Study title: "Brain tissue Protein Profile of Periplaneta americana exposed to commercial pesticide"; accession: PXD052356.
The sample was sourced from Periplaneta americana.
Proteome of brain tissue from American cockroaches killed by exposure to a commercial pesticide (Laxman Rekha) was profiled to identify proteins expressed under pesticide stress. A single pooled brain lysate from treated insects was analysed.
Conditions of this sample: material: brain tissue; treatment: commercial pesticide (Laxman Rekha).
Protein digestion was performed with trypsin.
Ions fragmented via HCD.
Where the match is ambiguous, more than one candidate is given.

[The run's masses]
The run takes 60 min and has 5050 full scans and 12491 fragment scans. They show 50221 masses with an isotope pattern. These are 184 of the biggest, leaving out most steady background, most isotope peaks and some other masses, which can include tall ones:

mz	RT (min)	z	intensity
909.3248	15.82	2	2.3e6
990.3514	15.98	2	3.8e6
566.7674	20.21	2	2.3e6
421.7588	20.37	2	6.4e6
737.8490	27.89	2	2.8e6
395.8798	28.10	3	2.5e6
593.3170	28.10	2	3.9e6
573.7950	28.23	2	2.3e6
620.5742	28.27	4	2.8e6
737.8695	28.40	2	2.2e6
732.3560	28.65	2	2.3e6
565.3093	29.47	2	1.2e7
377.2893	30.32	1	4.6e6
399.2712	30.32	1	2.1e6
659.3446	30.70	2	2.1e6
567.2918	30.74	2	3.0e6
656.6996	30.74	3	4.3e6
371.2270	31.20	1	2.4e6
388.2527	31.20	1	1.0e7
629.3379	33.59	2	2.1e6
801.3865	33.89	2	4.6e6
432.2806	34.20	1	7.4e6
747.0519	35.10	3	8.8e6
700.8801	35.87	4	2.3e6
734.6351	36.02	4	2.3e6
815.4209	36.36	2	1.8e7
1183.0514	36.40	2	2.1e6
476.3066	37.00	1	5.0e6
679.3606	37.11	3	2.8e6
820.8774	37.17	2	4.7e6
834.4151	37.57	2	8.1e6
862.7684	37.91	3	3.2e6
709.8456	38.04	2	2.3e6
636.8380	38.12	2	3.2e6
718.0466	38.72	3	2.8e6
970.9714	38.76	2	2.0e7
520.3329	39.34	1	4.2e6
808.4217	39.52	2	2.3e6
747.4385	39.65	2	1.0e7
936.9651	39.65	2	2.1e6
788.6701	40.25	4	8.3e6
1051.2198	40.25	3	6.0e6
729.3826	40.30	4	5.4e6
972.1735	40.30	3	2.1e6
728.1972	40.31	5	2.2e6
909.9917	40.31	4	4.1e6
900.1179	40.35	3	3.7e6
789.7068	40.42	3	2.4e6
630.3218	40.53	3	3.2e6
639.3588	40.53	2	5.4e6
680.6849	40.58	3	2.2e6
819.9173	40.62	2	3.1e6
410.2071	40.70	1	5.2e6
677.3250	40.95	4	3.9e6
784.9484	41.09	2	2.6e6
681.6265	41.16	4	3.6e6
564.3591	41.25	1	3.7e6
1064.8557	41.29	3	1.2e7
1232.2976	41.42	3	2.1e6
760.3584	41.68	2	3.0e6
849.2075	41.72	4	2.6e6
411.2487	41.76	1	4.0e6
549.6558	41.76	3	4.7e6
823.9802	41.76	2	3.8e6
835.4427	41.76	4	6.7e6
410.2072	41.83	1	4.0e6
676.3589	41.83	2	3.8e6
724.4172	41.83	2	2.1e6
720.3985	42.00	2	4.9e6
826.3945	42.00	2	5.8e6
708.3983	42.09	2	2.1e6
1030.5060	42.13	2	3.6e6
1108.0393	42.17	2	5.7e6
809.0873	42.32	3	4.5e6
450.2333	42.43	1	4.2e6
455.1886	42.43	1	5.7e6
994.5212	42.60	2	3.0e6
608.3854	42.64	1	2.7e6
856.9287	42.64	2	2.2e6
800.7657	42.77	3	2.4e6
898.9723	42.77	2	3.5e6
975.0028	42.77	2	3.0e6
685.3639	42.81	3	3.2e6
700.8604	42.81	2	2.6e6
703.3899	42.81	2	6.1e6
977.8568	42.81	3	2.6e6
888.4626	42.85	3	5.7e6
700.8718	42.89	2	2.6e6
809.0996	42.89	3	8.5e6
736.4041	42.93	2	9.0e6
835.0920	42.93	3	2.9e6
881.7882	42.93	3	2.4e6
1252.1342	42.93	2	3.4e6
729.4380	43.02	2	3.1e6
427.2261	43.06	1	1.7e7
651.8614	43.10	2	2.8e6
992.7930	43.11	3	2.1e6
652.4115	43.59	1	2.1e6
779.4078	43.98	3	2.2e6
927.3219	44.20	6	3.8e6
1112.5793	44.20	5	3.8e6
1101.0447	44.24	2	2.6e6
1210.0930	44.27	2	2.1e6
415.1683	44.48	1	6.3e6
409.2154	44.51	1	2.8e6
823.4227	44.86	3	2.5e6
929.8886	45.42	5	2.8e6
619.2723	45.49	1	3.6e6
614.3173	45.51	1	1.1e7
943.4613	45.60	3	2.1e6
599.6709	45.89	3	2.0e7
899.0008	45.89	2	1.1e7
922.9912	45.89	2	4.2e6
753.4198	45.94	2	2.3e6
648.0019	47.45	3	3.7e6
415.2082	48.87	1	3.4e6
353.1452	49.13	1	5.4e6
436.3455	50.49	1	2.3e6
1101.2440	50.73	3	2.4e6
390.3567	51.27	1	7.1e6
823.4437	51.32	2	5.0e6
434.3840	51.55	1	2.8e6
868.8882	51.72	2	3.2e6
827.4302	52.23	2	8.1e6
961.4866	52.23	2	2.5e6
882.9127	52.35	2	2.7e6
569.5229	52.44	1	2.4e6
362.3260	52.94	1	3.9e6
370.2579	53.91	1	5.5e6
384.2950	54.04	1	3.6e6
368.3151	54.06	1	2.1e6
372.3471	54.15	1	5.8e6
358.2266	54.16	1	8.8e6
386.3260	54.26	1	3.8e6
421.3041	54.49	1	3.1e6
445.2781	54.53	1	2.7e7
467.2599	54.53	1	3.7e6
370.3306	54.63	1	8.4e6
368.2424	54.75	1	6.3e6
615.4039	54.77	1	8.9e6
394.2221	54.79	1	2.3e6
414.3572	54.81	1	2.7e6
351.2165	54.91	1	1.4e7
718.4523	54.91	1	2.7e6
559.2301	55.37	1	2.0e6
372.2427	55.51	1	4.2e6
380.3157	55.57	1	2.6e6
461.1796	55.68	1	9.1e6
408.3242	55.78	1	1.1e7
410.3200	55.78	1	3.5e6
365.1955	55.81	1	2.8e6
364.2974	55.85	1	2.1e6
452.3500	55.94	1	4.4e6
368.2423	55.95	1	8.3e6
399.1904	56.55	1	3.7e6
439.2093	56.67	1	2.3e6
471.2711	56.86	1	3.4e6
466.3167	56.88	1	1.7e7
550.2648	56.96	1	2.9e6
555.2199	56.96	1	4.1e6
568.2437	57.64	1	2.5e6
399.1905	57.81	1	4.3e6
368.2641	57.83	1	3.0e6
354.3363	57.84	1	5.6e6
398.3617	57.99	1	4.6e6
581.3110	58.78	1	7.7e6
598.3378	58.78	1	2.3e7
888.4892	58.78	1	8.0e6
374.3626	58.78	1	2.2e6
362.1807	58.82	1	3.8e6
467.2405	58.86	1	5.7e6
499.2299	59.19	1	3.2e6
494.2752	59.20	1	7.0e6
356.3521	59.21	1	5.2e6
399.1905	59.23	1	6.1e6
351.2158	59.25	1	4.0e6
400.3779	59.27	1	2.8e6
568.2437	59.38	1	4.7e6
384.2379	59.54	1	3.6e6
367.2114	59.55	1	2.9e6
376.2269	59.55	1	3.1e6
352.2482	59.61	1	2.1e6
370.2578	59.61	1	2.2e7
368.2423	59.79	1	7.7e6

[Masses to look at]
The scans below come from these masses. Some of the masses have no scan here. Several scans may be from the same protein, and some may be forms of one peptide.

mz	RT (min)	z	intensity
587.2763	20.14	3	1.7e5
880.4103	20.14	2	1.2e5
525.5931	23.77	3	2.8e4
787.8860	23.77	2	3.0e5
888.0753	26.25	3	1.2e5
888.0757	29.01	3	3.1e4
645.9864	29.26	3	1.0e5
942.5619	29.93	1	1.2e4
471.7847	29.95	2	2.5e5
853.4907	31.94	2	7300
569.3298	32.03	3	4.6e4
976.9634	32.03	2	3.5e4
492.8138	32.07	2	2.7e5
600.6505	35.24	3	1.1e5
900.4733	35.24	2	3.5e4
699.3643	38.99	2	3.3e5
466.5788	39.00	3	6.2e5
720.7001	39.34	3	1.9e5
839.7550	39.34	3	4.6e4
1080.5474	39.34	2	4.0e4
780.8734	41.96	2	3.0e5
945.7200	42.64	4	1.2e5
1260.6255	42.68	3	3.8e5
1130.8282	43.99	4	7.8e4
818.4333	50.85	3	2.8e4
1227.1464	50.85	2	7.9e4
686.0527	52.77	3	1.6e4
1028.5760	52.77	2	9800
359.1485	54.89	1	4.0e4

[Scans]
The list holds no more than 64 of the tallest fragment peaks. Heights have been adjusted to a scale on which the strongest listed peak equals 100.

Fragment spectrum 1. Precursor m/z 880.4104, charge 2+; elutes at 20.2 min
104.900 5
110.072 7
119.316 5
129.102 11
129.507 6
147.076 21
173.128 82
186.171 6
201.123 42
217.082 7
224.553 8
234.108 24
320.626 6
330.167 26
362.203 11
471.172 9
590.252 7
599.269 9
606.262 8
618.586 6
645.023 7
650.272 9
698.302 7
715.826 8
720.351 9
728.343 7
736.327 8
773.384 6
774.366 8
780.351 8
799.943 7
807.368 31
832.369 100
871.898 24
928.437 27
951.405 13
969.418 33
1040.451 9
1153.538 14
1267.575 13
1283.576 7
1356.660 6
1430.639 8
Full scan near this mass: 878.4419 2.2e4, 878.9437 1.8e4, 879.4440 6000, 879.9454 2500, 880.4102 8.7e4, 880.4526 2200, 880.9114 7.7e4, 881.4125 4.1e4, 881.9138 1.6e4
Putative peptide: SIEYNLAHPEEDKSQ
How sure: 99%
Source protein: Uncharacterized protein (ANN_00974, A0ABQ8TU21)
Fragment assignments: H immonium (110.072) | y1 (147.076) | a2 (173.128) | b2 (201.123) | y2-NH3 (217.082) | y2 (234.108) | b3 (330.167) | y3 (362.203) | int(PEED) (471.172) | b5-NH3 (590.252) | y5 (606.262) | y12 2+ (715.826) | b6 (720.351) | b7-H2O (773.384) | b7-NH3 (774.366) | y13 2+ (780.351) | b14 2+ (807.368) | y7 (832.369) | p-NH3 2+ (871.898) | b8 (928.437) | y8-H2O (951.405) | y8 (969.418) | y9 (1040.451) | y10 (1153.538) | y11 (1267.575) | b11 (1283.576) | y12 (1430.639)

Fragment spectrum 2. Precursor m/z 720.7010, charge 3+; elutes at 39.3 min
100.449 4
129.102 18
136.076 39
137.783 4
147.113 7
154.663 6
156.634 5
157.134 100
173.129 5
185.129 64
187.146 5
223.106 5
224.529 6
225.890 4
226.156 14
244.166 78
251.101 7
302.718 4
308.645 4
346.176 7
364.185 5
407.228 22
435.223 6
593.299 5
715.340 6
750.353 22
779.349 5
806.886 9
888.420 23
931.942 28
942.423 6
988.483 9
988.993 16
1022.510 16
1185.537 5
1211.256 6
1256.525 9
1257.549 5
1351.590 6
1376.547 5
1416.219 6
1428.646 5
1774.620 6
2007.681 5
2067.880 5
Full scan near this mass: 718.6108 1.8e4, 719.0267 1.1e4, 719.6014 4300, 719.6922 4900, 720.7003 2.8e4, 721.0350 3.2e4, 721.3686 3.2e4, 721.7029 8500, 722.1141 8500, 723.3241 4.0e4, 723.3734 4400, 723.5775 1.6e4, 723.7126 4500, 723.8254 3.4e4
Putative peptide: AILSYLADQYGKDDSLYPK
How sure: 99%
Source protein: Glutathione S transferase class delta variant 1 (G8XWU4)
Fragment assignments: y1-H2O (129.102) | Y immonium (136.076) | y1 (147.113) | a2 (157.134) | b2 (185.129) | int(SY-CO) (223.106) | y2-H2O (226.156) | y2 (244.166) | int(SY) (251.101) | int(LSY-H2O) (346.176) | int(LSY) (364.185) | y3 (407.228) | int(SYLA) (435.223) | y10 2+ (593.299) | y13 2+ (750.353) | y14 2+ (806.886) | y15 2+ (888.420) | y16 2+ (931.942) | y17 2+ (988.483) | y17 2+ 13C (988.993) | y9 (1022.510) | y12 (1428.646)

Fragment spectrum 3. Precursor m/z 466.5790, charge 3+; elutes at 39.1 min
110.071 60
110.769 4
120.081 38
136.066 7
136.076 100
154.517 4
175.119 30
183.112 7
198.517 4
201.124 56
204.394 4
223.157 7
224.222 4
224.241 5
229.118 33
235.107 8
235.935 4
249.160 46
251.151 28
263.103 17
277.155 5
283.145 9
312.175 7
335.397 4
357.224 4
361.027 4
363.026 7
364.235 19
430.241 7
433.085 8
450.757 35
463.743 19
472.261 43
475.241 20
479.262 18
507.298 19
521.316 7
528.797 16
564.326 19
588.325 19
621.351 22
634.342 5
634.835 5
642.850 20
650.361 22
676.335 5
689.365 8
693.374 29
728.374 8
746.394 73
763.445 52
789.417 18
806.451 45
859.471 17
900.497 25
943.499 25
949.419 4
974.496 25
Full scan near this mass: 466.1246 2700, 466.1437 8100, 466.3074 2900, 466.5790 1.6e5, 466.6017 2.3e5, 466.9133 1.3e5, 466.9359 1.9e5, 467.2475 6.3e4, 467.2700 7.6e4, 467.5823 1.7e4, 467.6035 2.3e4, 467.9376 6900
Putative peptide: LYFDIGTLYHR
How sure: 99%
Source protein: Glutathione S transferase class delta variant 1 (G8XWU4)
Fragment assignments: H immonium (110.071) | F immonium (120.081) | Y immonium (136.076) | y1 (175.119) | a2 (249.160) | b2 (277.155) | y2 (312.175) | y7 2+ (430.241) | y3 (475.241) | y4 (588.325) | y5 (689.365) | y6-H2O (728.374) | y6 (746.394) | y7 (859.471) | y8 (974.496)

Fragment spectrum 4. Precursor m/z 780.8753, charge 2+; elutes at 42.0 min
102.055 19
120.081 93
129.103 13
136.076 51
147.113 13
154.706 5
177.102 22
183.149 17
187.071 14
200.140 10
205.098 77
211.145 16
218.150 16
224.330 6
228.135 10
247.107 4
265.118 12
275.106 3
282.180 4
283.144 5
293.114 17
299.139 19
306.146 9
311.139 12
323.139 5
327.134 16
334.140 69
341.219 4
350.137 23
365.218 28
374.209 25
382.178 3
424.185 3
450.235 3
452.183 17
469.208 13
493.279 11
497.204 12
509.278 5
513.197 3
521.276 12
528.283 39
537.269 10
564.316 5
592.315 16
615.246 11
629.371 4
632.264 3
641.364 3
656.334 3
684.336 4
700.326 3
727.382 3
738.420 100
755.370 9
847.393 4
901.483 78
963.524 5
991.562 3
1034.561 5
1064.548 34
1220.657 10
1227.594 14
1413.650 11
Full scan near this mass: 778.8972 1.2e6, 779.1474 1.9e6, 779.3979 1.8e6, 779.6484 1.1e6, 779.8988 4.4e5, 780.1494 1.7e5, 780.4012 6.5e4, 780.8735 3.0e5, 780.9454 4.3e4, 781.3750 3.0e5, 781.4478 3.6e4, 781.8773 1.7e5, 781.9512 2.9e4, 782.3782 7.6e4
Putative peptide: FGEYYYPIYFAK
How sure: 99%
Source protein: Glutathione S transferase class delta variant 1 (G8XWU4)
Fragment assignments: E immonium (102.055) | F immonium (120.081) | y1-H2O (129.103) | Y immonium (136.076) | y1 (147.113) | a2 (177.102) | int(PI-CO) (183.149) | int(GE) (187.071) | y2-H2O (200.140) | b2 (205.098) | int(PI) (211.145) | y2 (218.150) | int(EY-CO) (265.118) | int(EY-H2O) (275.106) | int(YF-CO) (283.144) | int(EY) (293.114) | int(YY-CO) (299.139) | a3 (306.146) | int(YF) (311.139) | int(YY) (327.134) | b3 (334.140) | int(GEY) (350.137) | y3 (365.218) | int(YPI) (374.209) | int(YFA) (382.178) | int(YYP) (424.185) | a4 (469.208) | b4 (497.204) | int(GEYY) (513.197) | int(PIYF) (521.276) | y4 (528.283) | int(YYPI) (537.269) | int(PIYFA) (592.315) | y5 (641.364) | y6 (738.420) | y7 (901.483) | y8 (1064.548)

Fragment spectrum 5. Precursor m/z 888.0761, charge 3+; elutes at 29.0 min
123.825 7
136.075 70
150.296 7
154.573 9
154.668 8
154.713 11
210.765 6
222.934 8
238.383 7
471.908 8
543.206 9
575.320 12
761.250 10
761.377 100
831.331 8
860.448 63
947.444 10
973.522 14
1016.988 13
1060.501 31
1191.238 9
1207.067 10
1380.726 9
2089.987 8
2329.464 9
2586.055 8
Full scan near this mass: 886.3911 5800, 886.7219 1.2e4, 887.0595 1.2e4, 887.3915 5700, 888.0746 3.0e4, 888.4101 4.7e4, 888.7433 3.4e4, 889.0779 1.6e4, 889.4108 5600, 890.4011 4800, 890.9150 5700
Putative peptide: YSYESGDGTKAEESGQLVGEAETVR
How sure: 90%
Source protein: Uncharacterized protein (ANN_00974, A0ABQ8TU21)
Fragment assignments: Y immonium (136.075) | b4 (543.206) | y5 (575.320) | y7 (761.377) | y8 (860.448) | y9 (973.522) | y20 2+ (1016.988) | y21 2+ (1060.501)

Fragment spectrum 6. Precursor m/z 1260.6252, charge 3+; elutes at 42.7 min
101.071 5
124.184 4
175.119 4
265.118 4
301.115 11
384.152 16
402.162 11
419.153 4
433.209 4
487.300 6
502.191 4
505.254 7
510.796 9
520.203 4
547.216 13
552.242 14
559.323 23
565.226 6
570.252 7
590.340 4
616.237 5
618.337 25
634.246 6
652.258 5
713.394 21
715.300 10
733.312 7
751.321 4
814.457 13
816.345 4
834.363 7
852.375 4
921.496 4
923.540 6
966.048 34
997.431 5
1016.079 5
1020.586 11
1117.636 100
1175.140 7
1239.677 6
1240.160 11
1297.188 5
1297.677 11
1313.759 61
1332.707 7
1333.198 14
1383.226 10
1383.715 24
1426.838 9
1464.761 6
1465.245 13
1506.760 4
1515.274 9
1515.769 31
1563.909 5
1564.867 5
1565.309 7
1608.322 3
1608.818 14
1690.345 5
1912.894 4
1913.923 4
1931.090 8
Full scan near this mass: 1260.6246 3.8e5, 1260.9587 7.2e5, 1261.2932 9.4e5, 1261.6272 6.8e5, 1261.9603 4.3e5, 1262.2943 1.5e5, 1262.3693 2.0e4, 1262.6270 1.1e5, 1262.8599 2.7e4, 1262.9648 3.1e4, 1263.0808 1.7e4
Putative peptide: DGQTYSVTYTADEN[Deamidated]GFVPQAAHLPVPPPIPEAIQR
How sure: 80%
Source protein: Uncharacterized protein (ANN_00974, A0ABQ8TU21), if the peptide is right
Fragment assignments: Q immonium (101.071) | y1 (175.119) | int(TY) (265.118) | b3 (301.115) | b4-H2O (384.152) | b4 (402.162) | y4 (487.300) | int(PQAAH) (505.254) | y9 2+ (510.796) | b5-H2O (547.216) | y10 2+ (559.323) | b5 (565.226) | int(PQAAHL) (618.337) | b6-H2O (634.246) | b6 (652.258) | y6 (713.394) | b7-H2O (733.312) | b7 (751.321) | b8-H2O (834.363) | b8 (852.375) | y8 (923.540) | y18 2+ (966.048) | b9-H2O (997.431) | y9 (1020.586) | y10 (1117.636) | y22 2+ (1175.140) | y12 (1313.759) | y25 2+ (1332.707) | y25 2+ 13C (1333.198) | y26 2+ (1383.226) | y13 (1426.838) | y27 2+ (1464.761) | y28-NH3 2+ (1506.760) | y28 2+ (1515.274) | y14 (1563.909) | y30 2+ (1608.322) | y18 (1931.090)

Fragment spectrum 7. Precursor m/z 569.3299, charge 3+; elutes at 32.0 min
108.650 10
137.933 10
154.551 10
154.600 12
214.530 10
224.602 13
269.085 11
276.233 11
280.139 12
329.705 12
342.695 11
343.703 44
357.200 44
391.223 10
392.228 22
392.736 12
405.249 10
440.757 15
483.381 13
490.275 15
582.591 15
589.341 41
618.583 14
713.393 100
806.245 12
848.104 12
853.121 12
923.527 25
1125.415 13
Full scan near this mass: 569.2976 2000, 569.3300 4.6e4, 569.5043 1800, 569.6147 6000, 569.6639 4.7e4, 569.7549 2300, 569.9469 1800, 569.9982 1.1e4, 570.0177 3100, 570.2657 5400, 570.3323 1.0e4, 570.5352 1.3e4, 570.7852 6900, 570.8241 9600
Putative peptide: AAHLPVPPPIPEAIQR
How sure: 90%
Source protein: Uncharacterized protein (ANN_00974, A0ABQ8TU21)
Fragment assignments: b3 (280.139) | b7 2+ (343.703) | y6 2+ (357.200) | b8 2+ (392.228) | int(PPPI) (405.249) | b9 2+ (440.757) | b5 (490.275) | b6 (589.341) | y6 (713.393) | y8 (923.527)

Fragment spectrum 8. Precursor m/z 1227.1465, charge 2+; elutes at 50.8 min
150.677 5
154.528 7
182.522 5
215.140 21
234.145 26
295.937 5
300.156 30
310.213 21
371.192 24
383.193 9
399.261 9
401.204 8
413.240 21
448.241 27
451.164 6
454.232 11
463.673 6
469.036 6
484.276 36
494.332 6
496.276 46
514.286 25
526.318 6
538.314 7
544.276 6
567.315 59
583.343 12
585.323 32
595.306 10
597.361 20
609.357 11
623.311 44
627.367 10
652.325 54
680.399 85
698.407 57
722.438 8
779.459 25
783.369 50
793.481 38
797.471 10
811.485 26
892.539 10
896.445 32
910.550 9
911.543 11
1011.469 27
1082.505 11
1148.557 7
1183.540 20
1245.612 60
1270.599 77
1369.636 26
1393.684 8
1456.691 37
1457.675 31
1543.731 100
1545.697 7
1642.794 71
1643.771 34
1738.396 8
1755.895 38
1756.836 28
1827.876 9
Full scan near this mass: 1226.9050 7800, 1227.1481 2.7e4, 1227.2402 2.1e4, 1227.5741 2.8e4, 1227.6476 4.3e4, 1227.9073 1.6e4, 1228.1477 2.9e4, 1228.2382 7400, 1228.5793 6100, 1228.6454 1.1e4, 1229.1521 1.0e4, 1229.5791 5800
Putative peptide: LTIADLAIVSSVSTADIMGFDVSK
How sure: 99%
Source protein: Glutathione S transferase class delta variant 1 (G8XWU4)
Fragment assignments: b2 (215.140) | y2 (234.145) | int(IAD) (300.156) | b3-H2O (310.213) | int(ADLA) (371.192) | b4 (399.261) | int(TIAD) (401.204) | int(IADL) (413.240) | y4 (448.241) | int(MGFD) (451.164) | b5-H2O (496.276) | b5 (514.286) | y5 (595.306) | b6-H2O (609.357) | b6 (627.367) | y6 (652.325) | b7-H2O (680.399) | b7 (698.407) | y7 (783.369) | b8-H2O (793.481) | b8 (811.485) | b9-H2O (892.539) | y8 (896.445) | b9 (910.550) | y9 (1011.469) | y10 (1082.505) | y12 (1270.599) | y14 (1456.691) | y15 (1543.731) | y16 (1642.794) | y17 (1755.895)

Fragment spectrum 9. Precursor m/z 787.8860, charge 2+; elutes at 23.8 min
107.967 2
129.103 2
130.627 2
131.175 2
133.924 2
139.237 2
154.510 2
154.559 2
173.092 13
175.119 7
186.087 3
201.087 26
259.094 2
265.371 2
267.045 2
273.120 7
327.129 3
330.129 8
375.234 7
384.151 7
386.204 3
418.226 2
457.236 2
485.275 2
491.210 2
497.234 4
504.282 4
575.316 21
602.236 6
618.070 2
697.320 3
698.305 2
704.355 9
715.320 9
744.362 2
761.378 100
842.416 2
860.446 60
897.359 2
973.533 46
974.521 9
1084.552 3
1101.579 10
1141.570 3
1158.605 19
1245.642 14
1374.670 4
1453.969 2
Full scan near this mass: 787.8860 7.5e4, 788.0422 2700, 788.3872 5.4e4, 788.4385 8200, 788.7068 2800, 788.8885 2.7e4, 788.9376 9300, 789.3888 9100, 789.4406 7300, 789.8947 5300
Against scan 5, the neutral mass is about 1087.45 Da lighter. Shared peaks include that scan's y5, y7, y8 and y9.
Putative peptide: AEESGQLVGEAETVR
How sure: 99%
Source protein: Uncharacterized protein (ANN_00974, A0ABQ8TU21)
Fragment assignments: a2 (173.092) | y1 (175.119) | int(GQ) (186.087) | b2 (201.087) | int(EE) (259.094) | int(SGQ) (273.120) | b3 (330.129) | y3 (375.234) | int(SGQL) (386.204) | y4 (504.282) | y5 (575.316) | b6 (602.236) | b7-H2O (697.320) | b7-NH3 (698.305) | y6 (704.355) | b7 (715.320) | y7-NH3 (744.362) | y7 (761.378) | y8 (860.446) | y9 (973.533) | y10-NH3 (1084.552) | y10 (1101.579) | y11-NH3 (1141.570) | y11 (1158.605) | y12 (1245.642) | y13 (1374.670)

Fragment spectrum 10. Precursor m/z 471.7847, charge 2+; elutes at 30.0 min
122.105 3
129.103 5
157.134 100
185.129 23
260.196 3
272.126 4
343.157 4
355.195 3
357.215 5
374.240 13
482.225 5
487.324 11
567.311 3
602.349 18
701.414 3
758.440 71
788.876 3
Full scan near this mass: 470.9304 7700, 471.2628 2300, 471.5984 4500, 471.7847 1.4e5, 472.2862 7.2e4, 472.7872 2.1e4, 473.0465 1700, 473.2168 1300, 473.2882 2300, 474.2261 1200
Putative peptide: AIGVDLNLK
How sure: 99%
Source protein: Glutathione S transferase class delta variant 1 (G8XWU4)
Fragment assignments: y1-H2O (129.103) | a2 (157.134) | b2 (185.129) | y2 (260.196) | int(GVD) (272.126) | y3-NH3 (357.215) | y3 (374.240) | y4 (487.324) | y5 (602.349) | y6 (701.414) | y7 (758.440)

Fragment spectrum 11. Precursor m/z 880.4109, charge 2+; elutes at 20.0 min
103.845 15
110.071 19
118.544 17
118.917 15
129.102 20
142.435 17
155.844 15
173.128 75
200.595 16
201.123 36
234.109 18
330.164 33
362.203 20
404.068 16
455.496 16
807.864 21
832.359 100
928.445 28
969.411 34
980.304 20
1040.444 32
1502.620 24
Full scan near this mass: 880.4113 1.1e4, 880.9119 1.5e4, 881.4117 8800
Same precursor as scan 1 and at about the same time. Shared peaks include scan 1's b2, b3, b8, y2, y3, y7, y8 and y9.
Putative peptide: SIEYNLAHPEEDKSQ
How sure: 99%
Source protein: Uncharacterized protein (ANN_00974, A0ABQ8TU21)
Fragment assignments: H immonium (110.071) | a2 (173.128) | b2 (201.123) | y2 (234.109) | b3 (330.164) | y3 (362.203) | y7 (832.359) | b8 (928.445) | y8 (969.411) | y9 (1040.444)

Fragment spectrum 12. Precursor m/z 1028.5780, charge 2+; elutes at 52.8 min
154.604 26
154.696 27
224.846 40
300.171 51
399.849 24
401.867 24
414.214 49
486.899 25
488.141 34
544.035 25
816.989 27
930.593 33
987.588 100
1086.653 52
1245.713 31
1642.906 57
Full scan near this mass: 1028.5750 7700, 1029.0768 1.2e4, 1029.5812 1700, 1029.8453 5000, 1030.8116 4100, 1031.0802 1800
Putative peptide: LWNPVMASAVGVVSILLMR
How sure: 90%
Source protein: NADH dehydrogenase [ubiquinone] 1 subunit C2 (ANN_10269, A0ABQ8TNM6)
Fragment assignments: b2 (300.171) | b3 (414.214) | y8 (930.593) | y9 (987.588) | y10 (1086.653) | y16 (1642.906)

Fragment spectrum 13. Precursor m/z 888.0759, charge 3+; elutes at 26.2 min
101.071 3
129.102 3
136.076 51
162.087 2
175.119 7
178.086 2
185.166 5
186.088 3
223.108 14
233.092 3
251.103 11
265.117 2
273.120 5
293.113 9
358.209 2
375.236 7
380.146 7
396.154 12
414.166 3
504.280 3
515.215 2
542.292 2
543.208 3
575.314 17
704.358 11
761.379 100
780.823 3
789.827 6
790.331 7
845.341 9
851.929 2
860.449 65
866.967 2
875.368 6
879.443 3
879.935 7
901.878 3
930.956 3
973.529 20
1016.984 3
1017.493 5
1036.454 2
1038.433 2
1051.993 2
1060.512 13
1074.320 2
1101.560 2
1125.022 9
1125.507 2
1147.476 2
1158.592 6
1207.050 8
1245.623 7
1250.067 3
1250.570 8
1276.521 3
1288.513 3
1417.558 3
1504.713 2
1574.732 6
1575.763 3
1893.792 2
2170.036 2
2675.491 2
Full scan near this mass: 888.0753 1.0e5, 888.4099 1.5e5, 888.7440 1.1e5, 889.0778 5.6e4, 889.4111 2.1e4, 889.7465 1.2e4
The same precursor as scan 5, but 3 min earlier. Recurring here: scan 5's b4, y5, y7, y8, y9, y20 2+ and y21 2+.
Putative peptide: YSYESGDGTKAEESGQLVGEAETVR
How sure: 99%
Source protein: Uncharacterized protein (ANN_00974, A0ABQ8TU21)
Fragment assignments: Q immonium (101.071) | Y immonium (136.076) | y1 (175.119) | int(GQ) (186.088) | a2 (223.108) | b2-H2O (233.092) | b2 (251.103) | int(YE-CO) (265.117) | int(SGQ) (273.120) | int(YE) (293.113) | y3-NH3 (358.209) | y3 (375.236) | int(SYE) (380.146) | b3-H2O (396.154) | b3 (414.166) | y4 (504.280) | a4 (515.215) | y10-H2O 2+ (542.292) | b4 (543.208) | y5 (575.314) | y6 (704.358) | y7 (761.379) | b16 2+ (845.341) | y16 2+ (851.929) | y8 (860.449) | b17 2+ (901.878) | y18 2+ (930.956) | y9 (973.529) | y20 2+ (1016.984) | y20 2+ 13C (1017.493) | y21-NH3 2+ (1051.993) | y21 2+ (1060.512) | y22 2+ (1125.022) | y11 (1158.592) | y12 (1245.623) | y24 2+ (1250.067) | y24 2+ 13C (1250.570) | b12 (1288.513) | b13 (1417.558)

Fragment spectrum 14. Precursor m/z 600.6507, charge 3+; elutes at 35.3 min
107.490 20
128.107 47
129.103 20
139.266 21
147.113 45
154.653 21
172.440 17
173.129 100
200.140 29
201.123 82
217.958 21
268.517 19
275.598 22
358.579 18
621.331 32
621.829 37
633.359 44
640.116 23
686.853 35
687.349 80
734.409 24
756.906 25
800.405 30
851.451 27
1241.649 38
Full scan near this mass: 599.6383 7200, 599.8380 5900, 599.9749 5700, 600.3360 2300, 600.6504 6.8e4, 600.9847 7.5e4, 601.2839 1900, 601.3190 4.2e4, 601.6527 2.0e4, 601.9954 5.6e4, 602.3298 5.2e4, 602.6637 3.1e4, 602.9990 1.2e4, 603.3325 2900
Putative peptide: VTNLMAGEHLTPEFLK
How sure: 90%
Source protein: Glutathione S transferase class delta variant 1 (G8XWU4)
Fragment assignments: y1-H2O (129.103) | y1 (147.113) | a2 (173.129) | b2 (201.123) | y11 2+ (621.331) | y11 2+ 13C (621.829) | y5 (633.359) | y12 2+ (686.853) | b7 (687.349) | y6 (734.409) | y14 2+ (800.405) | y11 (1241.649)

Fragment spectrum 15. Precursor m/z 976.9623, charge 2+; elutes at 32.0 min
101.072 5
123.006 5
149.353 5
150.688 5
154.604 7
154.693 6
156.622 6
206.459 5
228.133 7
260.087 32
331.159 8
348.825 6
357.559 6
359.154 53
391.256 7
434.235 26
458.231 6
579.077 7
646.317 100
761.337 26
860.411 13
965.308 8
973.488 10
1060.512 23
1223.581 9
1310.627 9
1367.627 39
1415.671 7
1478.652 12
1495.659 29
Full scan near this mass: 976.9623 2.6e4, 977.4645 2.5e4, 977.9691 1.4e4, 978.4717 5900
Putative peptide: SGDVVQGSYSLSEPDGTVR
How sure: 99%
Source protein: Cuticle protein (ANN_13470, A0ABQ8TJI4)
Fragment assignments: int(VQ) (228.133) | b3 (260.087) | a4 (331.159) | b4 (359.154) | b5 (458.231) | y8 (860.411) | y9 (973.488) | y10 (1060.512) | y11 (1223.581) | y12 (1310.627) | y13 (1367.627) | y14-NH3 (1478.652)

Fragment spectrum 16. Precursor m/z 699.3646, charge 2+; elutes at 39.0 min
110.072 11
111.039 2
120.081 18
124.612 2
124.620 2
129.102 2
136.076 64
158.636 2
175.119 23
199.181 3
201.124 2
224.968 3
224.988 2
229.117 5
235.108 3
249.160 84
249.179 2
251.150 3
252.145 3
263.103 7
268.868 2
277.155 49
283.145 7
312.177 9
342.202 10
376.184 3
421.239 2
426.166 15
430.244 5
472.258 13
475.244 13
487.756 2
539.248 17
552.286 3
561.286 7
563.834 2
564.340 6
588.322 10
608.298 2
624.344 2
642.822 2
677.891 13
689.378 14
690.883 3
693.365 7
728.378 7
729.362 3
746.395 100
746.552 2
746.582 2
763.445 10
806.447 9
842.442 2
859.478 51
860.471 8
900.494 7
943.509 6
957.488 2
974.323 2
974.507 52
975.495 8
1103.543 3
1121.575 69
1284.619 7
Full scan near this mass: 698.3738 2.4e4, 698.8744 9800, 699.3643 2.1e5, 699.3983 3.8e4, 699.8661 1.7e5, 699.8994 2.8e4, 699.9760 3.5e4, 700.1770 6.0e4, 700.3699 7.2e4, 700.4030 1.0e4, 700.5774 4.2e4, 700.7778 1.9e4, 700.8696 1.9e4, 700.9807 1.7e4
The same neutral mass as scan 3, in a different charge state and at about the same time. Recurring here: that scan's y2, y3, y4, y5, y6, y7, y7 2+ and y8.
Putative peptide: LYFDIGTLYHR
How sure: 99%
Source protein: Glutathione S transferase class delta variant 1 (G8XWU4)
Fragment assignments: H immonium (110.072) | F immonium (120.081) | Y immonium (136.076) | y1 (175.119) | int(DI-CO) (201.124) | int(DI) (229.117) | int(FD-CO) (235.108) | a2 (249.160) | int(FD) (263.103) | b2 (277.155) | y2 (312.177) | int(FDI) (376.184) | y7-H2O 2+ (421.239) | int(YFD) (426.166) | y7 2+ (430.244) | y3 (475.244) | y8 2+ (487.756) | b4 (539.248) | y9-H2O 2+ (552.286) | y9 2+ (561.286) | y4 (588.322) | y10 2+ (642.822) | y5 (689.378) | y6-H2O (728.378) | y6-NH3 (729.362) | y6 (746.395) | y7-NH3 (842.442) | y7 (859.478) | y8-NH3 (957.488) | y8 (974.507) | y9 (1121.575)

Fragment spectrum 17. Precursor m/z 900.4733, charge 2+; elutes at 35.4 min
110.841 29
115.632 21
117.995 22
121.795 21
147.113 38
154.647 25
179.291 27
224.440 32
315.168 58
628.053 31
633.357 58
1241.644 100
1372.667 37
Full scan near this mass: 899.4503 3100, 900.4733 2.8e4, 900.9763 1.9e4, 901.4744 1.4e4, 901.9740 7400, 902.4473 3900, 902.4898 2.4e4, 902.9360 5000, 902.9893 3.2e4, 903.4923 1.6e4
The same neutral mass as scan 14, at another charge and at about the same time. Recurring here: that scan's y1, y5 and y11.
Putative peptide: VTNLMAGEHLTPEFLK
How sure: 90%
Source protein: Glutathione S transferase class delta variant 1 (G8XWU4)
Fragment assignments: y1 (147.113) | b3 (315.168) | y5 (633.357) | y11 (1241.644) | y12 (1372.667)

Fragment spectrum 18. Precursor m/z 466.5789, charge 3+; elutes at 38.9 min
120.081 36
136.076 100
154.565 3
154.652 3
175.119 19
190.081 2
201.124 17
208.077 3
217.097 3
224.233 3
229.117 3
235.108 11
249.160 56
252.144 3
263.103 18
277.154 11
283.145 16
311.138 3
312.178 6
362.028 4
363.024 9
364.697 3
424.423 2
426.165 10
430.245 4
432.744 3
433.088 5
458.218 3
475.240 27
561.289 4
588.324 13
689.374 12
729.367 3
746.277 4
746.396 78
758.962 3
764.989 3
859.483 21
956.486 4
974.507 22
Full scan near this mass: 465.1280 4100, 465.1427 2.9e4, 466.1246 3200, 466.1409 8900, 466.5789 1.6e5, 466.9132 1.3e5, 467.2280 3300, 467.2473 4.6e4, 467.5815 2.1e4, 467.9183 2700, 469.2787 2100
The same neutral mass as scan 16, at another charge and at about the same time. The peaks in common include scan 16's y3, y4, y5, y6, y7, y7 2+, y8 and y9 2+.
Putative peptide: LYFDIGTLYHR
How sure: 99%
Source protein: Glutathione S transferase class delta variant 1 (G8XWU4)
Fragment assignments: F immonium (120.081) | Y immonium (136.076) | y1 (175.119) | int(DI-CO) (201.124) | int(DI) (229.117) | int(FD-CO) (235.108) | a2 (249.160) | int(FD) (263.103) | b2 (277.154) | int(YF-CO) (283.145) | int(YF) (311.138) | y2 (312.178) | y6-H2O 2+ (364.697) | int(YFD) (426.165) | y7 2+ (430.245) | y3-NH3 (458.218) | y3 (475.240) | y9 2+ (561.289) | y4 (588.324) | y5 (689.374) | y6-NH3 (729.367) | y6 (746.396) | y7 (859.483) | y8-H2O (956.486) | y8 (974.507)

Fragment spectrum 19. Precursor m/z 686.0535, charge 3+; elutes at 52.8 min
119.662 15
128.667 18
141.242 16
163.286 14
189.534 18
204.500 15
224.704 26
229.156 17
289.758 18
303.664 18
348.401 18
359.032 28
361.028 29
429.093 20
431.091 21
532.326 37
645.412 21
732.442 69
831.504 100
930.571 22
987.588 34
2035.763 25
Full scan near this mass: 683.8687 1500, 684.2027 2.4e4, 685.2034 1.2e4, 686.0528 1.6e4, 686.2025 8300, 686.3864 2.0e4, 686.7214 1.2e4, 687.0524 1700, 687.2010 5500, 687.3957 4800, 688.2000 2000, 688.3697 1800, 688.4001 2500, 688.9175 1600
Putative peptide: LWNPVMASAVGVVSILLMR
How sure: 90%
Source protein: NADH dehydrogenase [ubiquinone] 1 subunit C2 (ANN_10269, A0ABQ8TNM6)
Fragment assignments: y4 (532.326) | y5 (645.412) | y6 (732.442) | y7 (831.504) | y8 (930.571) | y9 (987.588)

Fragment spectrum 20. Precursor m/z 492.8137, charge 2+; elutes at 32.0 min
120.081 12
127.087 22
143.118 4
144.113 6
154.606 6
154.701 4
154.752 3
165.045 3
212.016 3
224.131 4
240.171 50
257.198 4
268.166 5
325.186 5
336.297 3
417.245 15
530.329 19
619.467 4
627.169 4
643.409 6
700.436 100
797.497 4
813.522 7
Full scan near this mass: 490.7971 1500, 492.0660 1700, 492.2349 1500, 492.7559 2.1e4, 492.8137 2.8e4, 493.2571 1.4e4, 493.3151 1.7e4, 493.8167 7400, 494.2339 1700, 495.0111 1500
Putative peptide: GVKAVLLER
How sure: 55%
Source protein: Sarcosine dehydrogenase (ANN_11543, A0ABQ8T5A5), if the peptide is right
Fragment assignments: a3 (257.198) | b3-NH3 (268.166) | y3 (417.245) | y4 (530.329) | y6 (700.436)

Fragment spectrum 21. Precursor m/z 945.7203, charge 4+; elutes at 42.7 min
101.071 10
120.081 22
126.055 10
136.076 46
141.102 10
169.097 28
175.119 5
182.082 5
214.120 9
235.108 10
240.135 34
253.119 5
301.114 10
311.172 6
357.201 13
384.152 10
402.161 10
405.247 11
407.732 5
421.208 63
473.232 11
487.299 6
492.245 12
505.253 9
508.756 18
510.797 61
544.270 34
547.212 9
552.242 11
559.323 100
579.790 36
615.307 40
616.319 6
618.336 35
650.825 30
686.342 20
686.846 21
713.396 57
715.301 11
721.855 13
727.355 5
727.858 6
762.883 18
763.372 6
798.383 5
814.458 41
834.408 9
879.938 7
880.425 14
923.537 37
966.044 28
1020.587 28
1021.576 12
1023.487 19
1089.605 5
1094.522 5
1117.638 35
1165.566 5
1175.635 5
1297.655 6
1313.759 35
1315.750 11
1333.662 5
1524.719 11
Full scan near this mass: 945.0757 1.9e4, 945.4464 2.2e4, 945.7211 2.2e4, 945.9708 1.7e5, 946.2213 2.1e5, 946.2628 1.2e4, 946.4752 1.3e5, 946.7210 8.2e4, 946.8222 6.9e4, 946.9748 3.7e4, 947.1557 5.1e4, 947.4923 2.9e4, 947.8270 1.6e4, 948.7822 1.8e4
Compared with scan 7, this peptide measures about 2073.88 Da heavier. Shared peaks include that scan's y6, y6 2+ and y8.
Putative peptide: DGQTYSVTYTADEN[Deamidated]GFVPQAAHLPVPPPIPEAIQR
How sure: 90%
Source protein: Uncharacterized protein (ANN_00974, A0ABQ8TU21)
Fragment assignments: Q immonium (101.071) | F immonium (120.081) | Y immonium (136.076) | y1 (175.119) | b3 (301.114) | y6 2+ (357.201) | b4-H2O (384.152) | b4 (402.161) | int(PPPI) (405.247) | y4 (487.299) | int(PQAAH) (505.253) | y9 2+ (510.797) | b5-H2O (547.212) | y10 2+ (559.323) | int(PQAAHL) (618.336) | y6 (713.396) | y8 (923.537) | y18 2+ (966.044) | y9 (1020.587) | y10 (1117.638) | y12 (1313.759)

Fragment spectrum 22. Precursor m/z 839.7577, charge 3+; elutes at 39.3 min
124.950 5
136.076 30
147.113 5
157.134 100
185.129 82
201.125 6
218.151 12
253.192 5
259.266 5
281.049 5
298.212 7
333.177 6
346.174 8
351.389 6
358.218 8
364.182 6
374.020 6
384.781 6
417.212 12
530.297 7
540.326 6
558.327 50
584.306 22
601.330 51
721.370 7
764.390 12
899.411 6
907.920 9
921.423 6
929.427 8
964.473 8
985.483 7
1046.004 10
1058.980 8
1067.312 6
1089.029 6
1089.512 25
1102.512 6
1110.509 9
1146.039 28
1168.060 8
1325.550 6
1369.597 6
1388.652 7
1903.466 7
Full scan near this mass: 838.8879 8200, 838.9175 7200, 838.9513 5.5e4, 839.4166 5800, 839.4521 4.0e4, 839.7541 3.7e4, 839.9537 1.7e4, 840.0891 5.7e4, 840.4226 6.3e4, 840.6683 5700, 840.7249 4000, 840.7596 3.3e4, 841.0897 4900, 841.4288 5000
Putative peptide: AILSYLADQYGKDDSLYPK[Carbamyl]DAK
How sure: 40%
Source protein: Glutathione S transferase class delta variant 1 (G8XWU4), if the peptide is right
Fragment assignments: Y immonium (136.076) | y1 (147.113) | a2 (157.134) | b2 (185.129) | y2-NH3 (201.125) | y2 (218.151) | b3 (298.212) | y3 (333.177) | b5-H2O (530.297) | y5-NH3 (584.306) | y5 (601.330) | y6 (764.390) | y17 2+ (985.483) | y19 2+ (1110.509)

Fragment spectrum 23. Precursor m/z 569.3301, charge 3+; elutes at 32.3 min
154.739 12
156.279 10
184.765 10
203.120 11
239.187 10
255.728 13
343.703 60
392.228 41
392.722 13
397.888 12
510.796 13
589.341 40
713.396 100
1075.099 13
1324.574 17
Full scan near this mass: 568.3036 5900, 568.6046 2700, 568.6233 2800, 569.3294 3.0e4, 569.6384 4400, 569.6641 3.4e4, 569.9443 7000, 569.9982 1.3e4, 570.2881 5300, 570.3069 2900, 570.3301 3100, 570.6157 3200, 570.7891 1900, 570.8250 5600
Same precursor as scan 7 and at about the same time. Recurring here: that scan's b6, b7 2+, b8 2+ and y6.
Putative peptide: AAHLPVPPPIPEAIQR
How sure: 90%
Source protein: Uncharacterized protein (ANN_00974, A0ABQ8TU21)
Fragment assignments: b7 2+ (343.703) | b8 2+ (392.228) | y9 2+ (510.796) | b6 (589.341) | y6 (713.396)

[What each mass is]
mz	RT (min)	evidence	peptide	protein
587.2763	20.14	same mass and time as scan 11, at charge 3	SIEYNLAHPEEDKSQ	Uncharacterized protein (A0ABQ8TU21)
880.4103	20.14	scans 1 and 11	SIEYNLAHPEEDKSQ	Uncharacterized protein (A0ABQ8TU21)
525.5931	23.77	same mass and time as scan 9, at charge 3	AEESGQLVGEAETVR	Uncharacterized protein (A0ABQ8TU21)
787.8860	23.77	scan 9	AEESGQLVGEAETVR	Uncharacterized protein (A0ABQ8TU21)
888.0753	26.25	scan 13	YSYESGDGTKAEESGQLVGEAETVR	Uncharacterized protein (A0ABQ8TU21)
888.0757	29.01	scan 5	YSYESGDGTKAEESGQLVGEAETVR	Uncharacterized protein (A0ABQ8TU21)
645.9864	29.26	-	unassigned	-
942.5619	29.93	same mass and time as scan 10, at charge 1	AIGVDLNLK	Glutathione S transferase class delta variant 1 (G8XWU4)
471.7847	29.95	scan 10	AIGVDLNLK	Glutathione S transferase class delta variant 1 (G8XWU4)
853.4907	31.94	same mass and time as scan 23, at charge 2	AAHLPVPPPIPEAIQR	Uncharacterized protein (A0ABQ8TU21)
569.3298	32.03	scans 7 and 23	AAHLPVPPPIPEAIQR	Uncharacterized protein (A0ABQ8TU21)
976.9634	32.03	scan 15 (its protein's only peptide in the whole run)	SGDVVQGSYSLSEPDGTVR	Cuticle protein (A0ABQ8TJI4) (rests on one peptide)
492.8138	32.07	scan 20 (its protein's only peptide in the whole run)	GVKAVLLER (uncertain)	Sarcosine dehydrogenase (A0ABQ8T5A5), if the peptide is right (rests on one peptide)
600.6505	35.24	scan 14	VTNLMAGEHLTPEFLK	Glutathione S transferase class delta variant 1 (G8XWU4)
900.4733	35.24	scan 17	VTNLMAGEHLTPEFLK	Glutathione S transferase class delta variant 1 (G8XWU4)
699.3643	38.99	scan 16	LYFDIGTLYHR	Glutathione S transferase class delta variant 1 (G8XWU4)
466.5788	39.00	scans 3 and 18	LYFDIGTLYHR	Glutathione S transferase class delta variant 1 (G8XWU4)
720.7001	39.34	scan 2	AILSYLADQYGKDDSLYPK	Glutathione S transferase class delta variant 1 (G8XWU4)
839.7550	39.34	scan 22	AILSYLADQYGKDDSLYPK[Carbamyl]DAK (only a guess)	Glutathione S transferase class delta variant 1 (G8XWU4), if the peptide is right
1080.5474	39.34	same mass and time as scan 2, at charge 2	AILSYLADQYGKDDSLYPK	Glutathione S transferase class delta variant 1 (G8XWU4)
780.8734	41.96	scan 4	FGEYYYPIYFAK	Glutathione S transferase class delta variant 1 (G8XWU4)
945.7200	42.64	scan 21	DGQTYSVTYTADEN[Deamidated]GFVPQAAHLPVPPPIPEAIQR	Uncharacterized protein (A0ABQ8TU21)
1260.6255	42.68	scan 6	DGQTYSVTYTADEN[Deamidated]GFVPQAAHLPVPPPIPEAIQR (uncertain)	Uncharacterized protein (A0ABQ8TU21), if the peptide is right
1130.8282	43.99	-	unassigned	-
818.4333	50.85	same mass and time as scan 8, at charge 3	LTIADLAIVSSVSTADIMGFDVSK	Glutathione S transferase class delta variant 1 (G8XWU4)
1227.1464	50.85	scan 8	LTIADLAIVSSVSTADIMGFDVSK	Glutathione S transferase class delta variant 1 (G8XWU4)
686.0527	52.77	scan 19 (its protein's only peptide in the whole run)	LWNPVMASAVGVVSILLMR	NADH dehydrogenase [ubiquinone] 1 subunit C2 (A0ABQ8TNM6) (rests on one peptide)
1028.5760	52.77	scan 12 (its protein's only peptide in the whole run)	LWNPVMASAVGVVSILLMR	NADH dehydrogenase [ubiquinone] 1 subunit C2 (A0ABQ8TNM6) (rests on one peptide)
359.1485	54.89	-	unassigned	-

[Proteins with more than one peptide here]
- Scans 1, 5, 7, 9, 11, 13, 21 and 23: 5 peptides of Uncharacterized protein (ANN_00974, A0ABQ8TU21). These scans cover residues 131-155 and 164-213 of its 243 residues. Scan 6 may belong here too.
- Scans 2, 3, 4, 8, 10, 14, 16, 17 and 18: 6 peptides of Glutathione S transferase class delta variant 1 (G8XWU4). These scans cover residues 23-47, 69-87, 99-121 and 154-177 of its 216 residues. Scan 22 may belong here too.